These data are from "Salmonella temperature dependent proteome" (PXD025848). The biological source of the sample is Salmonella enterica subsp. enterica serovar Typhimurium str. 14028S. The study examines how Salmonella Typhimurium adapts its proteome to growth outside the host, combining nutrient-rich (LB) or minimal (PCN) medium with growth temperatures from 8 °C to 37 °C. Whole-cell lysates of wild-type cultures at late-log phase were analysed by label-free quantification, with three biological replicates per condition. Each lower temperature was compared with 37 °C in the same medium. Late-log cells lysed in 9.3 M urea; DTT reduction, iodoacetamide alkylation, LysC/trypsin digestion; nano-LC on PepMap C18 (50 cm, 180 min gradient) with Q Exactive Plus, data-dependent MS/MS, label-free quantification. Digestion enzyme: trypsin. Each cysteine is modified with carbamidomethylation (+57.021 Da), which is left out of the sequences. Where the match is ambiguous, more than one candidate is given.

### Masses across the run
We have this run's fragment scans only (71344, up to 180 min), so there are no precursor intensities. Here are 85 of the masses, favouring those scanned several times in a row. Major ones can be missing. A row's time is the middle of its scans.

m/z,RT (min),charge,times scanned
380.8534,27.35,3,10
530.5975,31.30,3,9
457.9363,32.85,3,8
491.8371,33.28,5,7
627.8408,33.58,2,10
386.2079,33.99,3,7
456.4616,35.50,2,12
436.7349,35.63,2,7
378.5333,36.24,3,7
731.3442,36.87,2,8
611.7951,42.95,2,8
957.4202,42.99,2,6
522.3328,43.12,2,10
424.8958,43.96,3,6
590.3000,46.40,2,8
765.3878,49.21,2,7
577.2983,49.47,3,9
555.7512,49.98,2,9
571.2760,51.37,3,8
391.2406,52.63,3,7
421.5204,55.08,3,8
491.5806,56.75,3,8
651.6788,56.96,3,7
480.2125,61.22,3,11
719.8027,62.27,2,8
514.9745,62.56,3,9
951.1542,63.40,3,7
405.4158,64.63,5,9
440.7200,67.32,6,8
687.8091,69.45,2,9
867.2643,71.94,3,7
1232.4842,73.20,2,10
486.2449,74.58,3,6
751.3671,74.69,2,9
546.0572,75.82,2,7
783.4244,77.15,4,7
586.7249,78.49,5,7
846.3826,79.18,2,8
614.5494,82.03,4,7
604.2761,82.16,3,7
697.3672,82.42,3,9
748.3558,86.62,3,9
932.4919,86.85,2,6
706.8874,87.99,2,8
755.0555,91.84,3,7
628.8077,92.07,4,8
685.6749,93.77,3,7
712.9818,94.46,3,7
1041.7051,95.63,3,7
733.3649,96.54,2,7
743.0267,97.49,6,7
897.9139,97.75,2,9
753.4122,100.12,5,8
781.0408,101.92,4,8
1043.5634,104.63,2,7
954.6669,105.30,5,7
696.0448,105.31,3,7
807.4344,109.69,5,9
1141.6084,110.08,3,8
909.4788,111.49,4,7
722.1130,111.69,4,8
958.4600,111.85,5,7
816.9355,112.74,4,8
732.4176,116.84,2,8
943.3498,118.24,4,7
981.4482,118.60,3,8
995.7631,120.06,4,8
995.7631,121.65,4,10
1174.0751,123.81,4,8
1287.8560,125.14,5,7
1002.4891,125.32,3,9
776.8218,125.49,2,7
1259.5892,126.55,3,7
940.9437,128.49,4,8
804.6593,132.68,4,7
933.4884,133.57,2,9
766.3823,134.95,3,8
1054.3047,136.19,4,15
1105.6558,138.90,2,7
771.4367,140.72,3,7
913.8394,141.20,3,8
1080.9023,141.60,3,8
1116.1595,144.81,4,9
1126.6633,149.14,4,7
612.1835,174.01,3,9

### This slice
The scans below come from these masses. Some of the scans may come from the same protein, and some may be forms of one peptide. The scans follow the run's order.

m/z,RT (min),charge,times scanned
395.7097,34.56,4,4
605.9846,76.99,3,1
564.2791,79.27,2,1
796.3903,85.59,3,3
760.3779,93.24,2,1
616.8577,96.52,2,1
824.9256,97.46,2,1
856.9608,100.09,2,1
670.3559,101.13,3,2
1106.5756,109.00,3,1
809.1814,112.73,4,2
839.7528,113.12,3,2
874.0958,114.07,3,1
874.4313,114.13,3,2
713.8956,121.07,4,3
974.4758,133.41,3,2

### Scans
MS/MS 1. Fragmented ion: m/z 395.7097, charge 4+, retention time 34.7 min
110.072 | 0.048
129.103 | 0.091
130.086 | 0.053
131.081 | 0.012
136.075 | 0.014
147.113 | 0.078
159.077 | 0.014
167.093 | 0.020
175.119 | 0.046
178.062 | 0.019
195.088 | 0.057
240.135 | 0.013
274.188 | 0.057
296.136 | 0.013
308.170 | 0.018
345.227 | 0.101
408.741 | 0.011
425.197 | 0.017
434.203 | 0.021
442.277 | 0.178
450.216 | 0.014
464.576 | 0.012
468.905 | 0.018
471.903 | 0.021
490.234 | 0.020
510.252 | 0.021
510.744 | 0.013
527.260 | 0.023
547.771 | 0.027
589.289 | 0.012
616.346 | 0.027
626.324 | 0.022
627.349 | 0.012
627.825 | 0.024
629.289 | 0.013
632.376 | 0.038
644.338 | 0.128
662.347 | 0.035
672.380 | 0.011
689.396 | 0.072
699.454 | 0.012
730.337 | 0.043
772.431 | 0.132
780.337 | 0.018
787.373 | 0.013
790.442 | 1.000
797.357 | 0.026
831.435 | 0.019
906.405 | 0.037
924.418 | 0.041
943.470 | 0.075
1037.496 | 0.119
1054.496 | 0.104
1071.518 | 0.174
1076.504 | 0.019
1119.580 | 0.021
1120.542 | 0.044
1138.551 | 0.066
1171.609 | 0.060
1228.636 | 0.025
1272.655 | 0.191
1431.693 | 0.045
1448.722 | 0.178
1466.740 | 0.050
Best match: IGHTVEREDTPAVR (0.99)
Fragment assignments: y11 = 1272.66; y13-H2O = 1448.72; y4 = 442.28; b9 = 1037.50; y3 = 345.23; b10 = 1138.55; y10 = 1171.61; y2 = 274.19; y13 = 1466.74; imm. H = 110.07; y1 = 175.12; b10-H2O = 1120.54; y11-H2O²⁺ = 627.83; b9-H2O²⁺ = 510.25; b3 = 308.17; internal GHT = 296.14; b9-NH3²⁺ = 510.74

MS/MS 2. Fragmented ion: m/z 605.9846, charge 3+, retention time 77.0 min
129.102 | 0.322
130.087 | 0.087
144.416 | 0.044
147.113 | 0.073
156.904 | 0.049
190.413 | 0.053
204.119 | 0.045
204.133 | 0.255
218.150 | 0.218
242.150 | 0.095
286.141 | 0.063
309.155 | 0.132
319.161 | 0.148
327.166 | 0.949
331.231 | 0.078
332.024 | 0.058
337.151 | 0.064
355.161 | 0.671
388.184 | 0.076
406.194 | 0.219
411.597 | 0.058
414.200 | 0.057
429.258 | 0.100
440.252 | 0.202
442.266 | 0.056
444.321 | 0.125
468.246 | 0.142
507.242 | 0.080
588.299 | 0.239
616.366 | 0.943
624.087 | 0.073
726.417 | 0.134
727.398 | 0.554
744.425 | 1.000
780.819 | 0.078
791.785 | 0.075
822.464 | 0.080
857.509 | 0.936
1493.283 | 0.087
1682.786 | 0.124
Best match: no confident match

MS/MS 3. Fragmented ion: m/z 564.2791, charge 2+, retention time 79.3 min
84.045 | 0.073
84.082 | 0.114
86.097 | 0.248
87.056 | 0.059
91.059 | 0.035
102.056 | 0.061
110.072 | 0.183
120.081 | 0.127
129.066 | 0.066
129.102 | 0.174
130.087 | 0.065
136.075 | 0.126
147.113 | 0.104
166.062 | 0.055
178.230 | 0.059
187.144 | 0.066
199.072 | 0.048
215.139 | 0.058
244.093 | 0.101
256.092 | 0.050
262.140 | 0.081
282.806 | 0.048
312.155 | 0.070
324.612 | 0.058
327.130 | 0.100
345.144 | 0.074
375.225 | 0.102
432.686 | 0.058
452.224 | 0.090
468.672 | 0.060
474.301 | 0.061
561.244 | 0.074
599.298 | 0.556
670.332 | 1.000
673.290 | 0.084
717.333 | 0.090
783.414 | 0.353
Best match: AGDTLAFNYR (0.99)
Fragment assignments: y5 = 670.33; y4 = 599.30; y6 = 783.41; imm. L/I = 86.10; imm. F = 120.08; imm. Y = 136.08; b3 = 244.09; b4-H2O = 327.13; y3 = 452.22; b4 = 345.14; b2 = 129.07; internal TL-CO = 187.14; imm. N = 87.06; internal TL = 215.14

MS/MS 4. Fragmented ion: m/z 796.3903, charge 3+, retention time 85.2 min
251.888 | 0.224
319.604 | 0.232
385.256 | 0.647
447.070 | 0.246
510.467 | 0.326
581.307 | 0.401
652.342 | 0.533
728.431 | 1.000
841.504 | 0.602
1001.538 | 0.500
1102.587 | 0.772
Best match: TASHAIATSDDSQTCLTELPLR (0.90)
Fragment assignments: y6 = 728.43; y9 = 1102.59; y3 = 385.26; y7 = 841.50; b7 = 652.34; y8 = 1001.54; b6 = 581.31

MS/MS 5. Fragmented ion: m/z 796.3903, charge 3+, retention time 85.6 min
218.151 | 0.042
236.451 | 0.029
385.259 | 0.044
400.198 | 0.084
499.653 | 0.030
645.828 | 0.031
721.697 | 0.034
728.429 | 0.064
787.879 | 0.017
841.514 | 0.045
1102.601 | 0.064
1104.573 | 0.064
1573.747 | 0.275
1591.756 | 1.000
The same precursor as scan 4 and at about the same time. The peaks in common include that scan's y3, y6, y7 and y9.
Best match: TASHAIATSDDSQTCLTELPLR (0.60)
Fragment assignments: y6 = 728.43; y9 = 1102.60; y7 = 841.51; y3 = 385.26

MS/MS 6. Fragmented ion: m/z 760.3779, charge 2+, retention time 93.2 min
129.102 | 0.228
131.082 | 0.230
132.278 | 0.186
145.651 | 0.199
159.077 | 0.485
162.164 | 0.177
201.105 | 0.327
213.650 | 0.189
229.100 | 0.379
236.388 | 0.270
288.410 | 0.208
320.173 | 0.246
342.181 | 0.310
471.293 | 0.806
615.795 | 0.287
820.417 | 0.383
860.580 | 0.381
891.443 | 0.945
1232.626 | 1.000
Best match: SAEPMLADYAPLNK (0.90)
Fragment assignments: y11 = 1232.63; y8 = 891.44; y4 = 471.29; b2 = 159.08; y7 = 820.42; internal PM = 229.10; internal PM-CO = 201.11; internal PML = 342.18; a2 = 131.08; y1-H2O = 129.10

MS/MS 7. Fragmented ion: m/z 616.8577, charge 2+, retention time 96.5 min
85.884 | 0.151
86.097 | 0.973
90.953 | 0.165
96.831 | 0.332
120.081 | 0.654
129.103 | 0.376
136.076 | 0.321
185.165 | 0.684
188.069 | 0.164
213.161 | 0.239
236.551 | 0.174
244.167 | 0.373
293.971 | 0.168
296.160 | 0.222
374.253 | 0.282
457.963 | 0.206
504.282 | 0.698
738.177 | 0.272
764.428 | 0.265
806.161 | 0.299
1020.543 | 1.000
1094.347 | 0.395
Best match: IVANAFLPYPK (0.90)
Fragment assignments: y9 = 1020.54; imm. L/I = 86.10; y4 = 504.28; a2 = 185.17; imm. F = 120.08; y1-H2O = 129.10; y2 = 244.17; imm. Y = 136.08; y6 = 764.43; b2 = 213.16

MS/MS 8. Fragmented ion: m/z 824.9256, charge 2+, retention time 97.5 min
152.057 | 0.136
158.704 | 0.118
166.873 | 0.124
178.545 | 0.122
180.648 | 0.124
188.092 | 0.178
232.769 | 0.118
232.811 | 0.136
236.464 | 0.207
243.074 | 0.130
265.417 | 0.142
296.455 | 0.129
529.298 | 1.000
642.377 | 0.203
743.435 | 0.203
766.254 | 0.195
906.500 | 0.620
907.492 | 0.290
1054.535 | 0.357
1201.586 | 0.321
Best match: LSDGEQIYTLPLGDK (0.90)
Fragment assignments: y5 = 529.30; y8 = 906.50; y6 = 642.38; y7 = 743.44

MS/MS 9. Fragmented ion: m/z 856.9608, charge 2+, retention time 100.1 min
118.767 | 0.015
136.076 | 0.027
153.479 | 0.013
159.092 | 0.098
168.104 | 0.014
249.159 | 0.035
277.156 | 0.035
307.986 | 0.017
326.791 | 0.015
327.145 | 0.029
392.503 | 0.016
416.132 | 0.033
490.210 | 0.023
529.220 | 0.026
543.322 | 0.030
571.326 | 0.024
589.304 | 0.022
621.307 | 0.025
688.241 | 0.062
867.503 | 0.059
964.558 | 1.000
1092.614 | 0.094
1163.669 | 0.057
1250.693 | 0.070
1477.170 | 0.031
Best match: LYWSAQPPVQSPLAR (0.99)
Fragment assignments: y9 = 964.56; imm. W = 159.09; y10 = 1092.61; y12 = 1250.69; y8 = 867.50; y11 = 1163.67; a2 = 249.16; b2 = 277.16; y5 = 543.32; imm. Y = 136.08; b5 = 621.31

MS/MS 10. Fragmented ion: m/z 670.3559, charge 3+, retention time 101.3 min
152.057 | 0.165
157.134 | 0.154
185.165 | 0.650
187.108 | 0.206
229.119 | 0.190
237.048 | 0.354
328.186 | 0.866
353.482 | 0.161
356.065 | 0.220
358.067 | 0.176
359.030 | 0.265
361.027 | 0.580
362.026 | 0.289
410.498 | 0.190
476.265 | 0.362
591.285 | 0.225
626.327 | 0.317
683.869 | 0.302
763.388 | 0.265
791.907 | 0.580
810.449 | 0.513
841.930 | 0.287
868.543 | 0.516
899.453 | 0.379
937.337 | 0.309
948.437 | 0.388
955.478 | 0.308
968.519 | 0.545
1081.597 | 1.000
Best match: VLDVGCGAGVLSAALASHSPK (0.90)
Fragment assignments: y11 = 1081.60; b3 = 328.19; a2 = 185.17; y17²⁺ = 791.91; y10 = 968.52; y8 = 810.45; y6 = 626.33; y20²⁺ = 955.48; y16²⁺ = 763.39; internal LD = 229.12

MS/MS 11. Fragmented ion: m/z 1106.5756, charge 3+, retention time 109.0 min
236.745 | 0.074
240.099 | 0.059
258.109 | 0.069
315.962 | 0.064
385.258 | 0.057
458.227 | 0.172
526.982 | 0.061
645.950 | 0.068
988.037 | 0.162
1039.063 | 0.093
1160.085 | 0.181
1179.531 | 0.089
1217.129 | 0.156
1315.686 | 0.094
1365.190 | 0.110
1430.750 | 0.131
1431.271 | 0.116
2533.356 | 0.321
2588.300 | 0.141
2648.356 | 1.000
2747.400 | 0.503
Best match: TVEQIVDTIDQTPQSRPLPYSASITSTELK (0.60)
Fragment assignments: y24 = 2648.36; y25 = 2747.40; y23 = 2533.36; y21²⁺ = 1160.09; b4 = 458.23; y18²⁺ = 988.04; y26²⁺ = 1430.75; y25-H2O²⁺ = 1365.19; y24-H2O²⁺ = 1315.69; internal EQ = 258.11; internal EQ-H2O = 240.10

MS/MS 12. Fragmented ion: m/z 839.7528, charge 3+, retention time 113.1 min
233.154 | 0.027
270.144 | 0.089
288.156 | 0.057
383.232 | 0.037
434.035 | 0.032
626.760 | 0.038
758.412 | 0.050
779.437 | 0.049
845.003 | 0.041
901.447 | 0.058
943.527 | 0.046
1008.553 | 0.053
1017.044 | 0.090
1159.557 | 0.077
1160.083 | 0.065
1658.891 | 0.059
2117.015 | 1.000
Best match: SISIPDQDRFWLSAGTTYAFNK (0.60)
Fragment assignments: y18 = 2117.02; b3-H2O = 270.14; b10 = 1159.56; y8 = 901.45; b3 = 288.16; b4-H2O = 383.23

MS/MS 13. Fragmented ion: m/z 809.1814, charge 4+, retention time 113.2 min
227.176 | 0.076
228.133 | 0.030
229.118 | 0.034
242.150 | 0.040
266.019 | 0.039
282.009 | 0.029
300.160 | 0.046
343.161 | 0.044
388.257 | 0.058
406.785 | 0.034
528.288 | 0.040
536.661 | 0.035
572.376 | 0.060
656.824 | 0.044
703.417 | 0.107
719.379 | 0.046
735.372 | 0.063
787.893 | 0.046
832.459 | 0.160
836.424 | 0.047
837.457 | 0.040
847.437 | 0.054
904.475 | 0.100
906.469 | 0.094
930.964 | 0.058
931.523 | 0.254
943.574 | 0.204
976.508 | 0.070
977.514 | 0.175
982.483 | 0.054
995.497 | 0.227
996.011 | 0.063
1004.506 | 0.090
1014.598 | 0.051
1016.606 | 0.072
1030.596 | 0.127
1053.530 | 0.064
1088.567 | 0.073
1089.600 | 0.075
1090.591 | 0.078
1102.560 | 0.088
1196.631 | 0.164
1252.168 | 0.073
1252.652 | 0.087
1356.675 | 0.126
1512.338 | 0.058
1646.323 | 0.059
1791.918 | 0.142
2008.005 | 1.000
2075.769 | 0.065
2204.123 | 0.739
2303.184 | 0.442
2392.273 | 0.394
Best match: AQMIGVREETLAQHGAVSEPVVVEMAIGALK (0.90)
Fragment assignments: b19 = 2008.01; b21 = 2204.12; b22 = 2303.18; y9 = 931.52; b19-H2O²⁺ = 995.50; y8 = 832.46; b17 = 1791.92; y10 = 1030.60; y7 = 703.42; b19²⁺ = 1004.51; b21²⁺ = 1102.56; b21³⁺ = 735.37; y6 = 572.38; y4 = 388.26; b18-H2O²⁺ = 930.96; internal AIG = 242.15; internal VE = 229.12; internal GAV = 228.13

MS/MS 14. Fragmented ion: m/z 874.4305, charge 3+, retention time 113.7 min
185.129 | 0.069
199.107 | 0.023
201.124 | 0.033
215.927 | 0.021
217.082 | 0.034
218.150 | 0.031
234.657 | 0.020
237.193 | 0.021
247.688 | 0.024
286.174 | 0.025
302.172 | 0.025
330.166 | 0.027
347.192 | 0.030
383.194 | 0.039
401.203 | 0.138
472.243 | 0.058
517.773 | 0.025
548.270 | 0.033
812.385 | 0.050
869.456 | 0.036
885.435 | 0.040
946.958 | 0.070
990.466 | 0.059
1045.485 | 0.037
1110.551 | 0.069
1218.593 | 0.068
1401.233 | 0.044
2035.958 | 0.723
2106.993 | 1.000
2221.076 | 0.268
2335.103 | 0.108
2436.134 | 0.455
Best match: AITDIAGSSAWFERGFVTYSNEAK as its M+1 isotope (0.90)
Fragment assignments: y19 = 2106.99; y18 = 2035.96; y22 = 2436.13; b4 = 401.20; y21 = 2335.10; b18-NH3²⁺ = 946.96; b2 = 185.13; y20²⁺ = 1110.55; y22²⁺ = 1218.59; y7 = 812.39; b4-H2O = 383.19; y19-NH3²⁺ = 1045.49; internal TD = 217.08; y2-NH3 = 201.12; y5 = 548.27; y2 = 218.15; y3 = 347.19; y3-NH3 = 330.17; b3 = 286.17

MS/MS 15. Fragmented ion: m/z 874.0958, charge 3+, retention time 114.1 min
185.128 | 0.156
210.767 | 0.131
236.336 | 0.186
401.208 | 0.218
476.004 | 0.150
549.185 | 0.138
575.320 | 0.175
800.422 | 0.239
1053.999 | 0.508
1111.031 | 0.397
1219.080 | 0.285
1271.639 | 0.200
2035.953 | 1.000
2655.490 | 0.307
Best match: AITDIAGSSAWFERGFVTYSNEAK (0.60)
Fragment assignments: y18 = 2035.95; y19²⁺ = 1054.00; b4 = 401.21; y11 = 1271.64; b2 = 185.13

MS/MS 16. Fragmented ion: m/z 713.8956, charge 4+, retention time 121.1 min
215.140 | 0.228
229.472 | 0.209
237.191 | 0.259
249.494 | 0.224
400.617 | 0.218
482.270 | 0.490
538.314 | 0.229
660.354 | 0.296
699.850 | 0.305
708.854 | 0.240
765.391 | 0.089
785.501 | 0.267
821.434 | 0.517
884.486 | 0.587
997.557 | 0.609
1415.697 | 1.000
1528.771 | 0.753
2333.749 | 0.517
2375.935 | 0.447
Best match: TLPGVFSRDGLDVGSQLLLSTLTPHTK (0.60)
Fragment assignments: y9 = 997.56; y8 = 884.49; y4 = 482.27; b2 = 215.14

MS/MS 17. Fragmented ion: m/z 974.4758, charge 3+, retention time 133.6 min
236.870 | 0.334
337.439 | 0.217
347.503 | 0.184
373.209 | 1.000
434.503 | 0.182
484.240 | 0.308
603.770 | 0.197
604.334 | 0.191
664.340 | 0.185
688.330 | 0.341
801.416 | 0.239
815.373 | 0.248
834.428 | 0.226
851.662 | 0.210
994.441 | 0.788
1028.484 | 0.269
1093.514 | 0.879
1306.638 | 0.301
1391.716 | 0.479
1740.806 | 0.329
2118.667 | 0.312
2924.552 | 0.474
Best match: GAVSLMEIPTTGETLDNVVCFWQPEK (0.90)
Fragment assignments: y3 = 373.21; y8 = 1093.51; y7 = 994.44; b7 = 688.33; y4-NH3 = 484.24; y10 = 1306.64; b8 = 801.42; y6 = 834.43

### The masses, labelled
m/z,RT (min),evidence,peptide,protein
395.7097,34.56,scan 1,IGHTVEREDTPAVR,rpmD
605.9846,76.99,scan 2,not assigned,-
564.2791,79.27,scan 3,AGDTLAFNYR,mdoD
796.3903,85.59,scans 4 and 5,TASHAIATSDDSQTCLTELPLR,Periplasmic or exported protein (A0A0F6B8D7)
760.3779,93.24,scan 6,SAEPMLADYAPLNK,rsmC
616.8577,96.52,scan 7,IVANAFLPYPK,rsmC
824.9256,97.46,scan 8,LSDGEQIYTLPLGDK,Periplasmic or exported protein (A0A0F6B8D7)
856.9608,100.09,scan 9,LYWSAQPPVQSPLAR,mdoD
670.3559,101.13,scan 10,VLDVGCGAGVLSAALASHSPK,rsmC
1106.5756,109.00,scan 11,TVEQIVDTIDQTPQSRPLPYSASITSTELK (uncertain),"Periplasmic or exported protein (A0A0F6B8D7), if the peptide is right"
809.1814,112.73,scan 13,AQMIGVREETLAQHGAVSEPVVVEMAIGALK,ygaD
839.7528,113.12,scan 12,SISIPDQDRFWLSAGTTYAFNK (uncertain),"fadL, if the peptide is right"
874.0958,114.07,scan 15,AITDIAGSSAWFERGFVTYSNEAK (uncertain),"ygaD, if the peptide is right"
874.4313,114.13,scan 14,AITDIAGSSAWFERGFVTYSNEAK as its M+1 isotope,ygaD
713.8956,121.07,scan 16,TLPGVFSRDGLDVGSQLLLSTLTPHTK (uncertain),"rsmC, if the peptide is right"
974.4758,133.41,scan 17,GAVSLMEIPTTGETLDNVVCFWQPEK,mdoD

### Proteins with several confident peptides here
- Scans 3, 9 and 17: 3 peptides of Glucans biosynthesis protein D (mdoD, Q8ZPB3). These scans cover residues 373-398 and 402-426 of its 551 residues.
- Scans 4 and 8: 2 peptides of Periplasmic or exported protein (STM14_4400, A0A0F6B8D7). These scans cover residues 67-81 and 158-179 of its 179 residues. Scans 5 and 11 may belong here too.
- Scans 6, 7 and 10: 3 peptides of Ribosomal RNA small subunit methyltransferase C (rsmC, Q8ZJW6). These scans cover residues 120-133, 200-220 and 301-311 of its 342 residues. Scan 16 may belong here too.
- Scans 13 and 14: 2 peptides of Nicotinamide-nucleotide amidohydrolase PncC (ygaD, A0A0F6B5N8). These scans cover residues 38-92 of its 165 residues. Scan 15 may belong here too.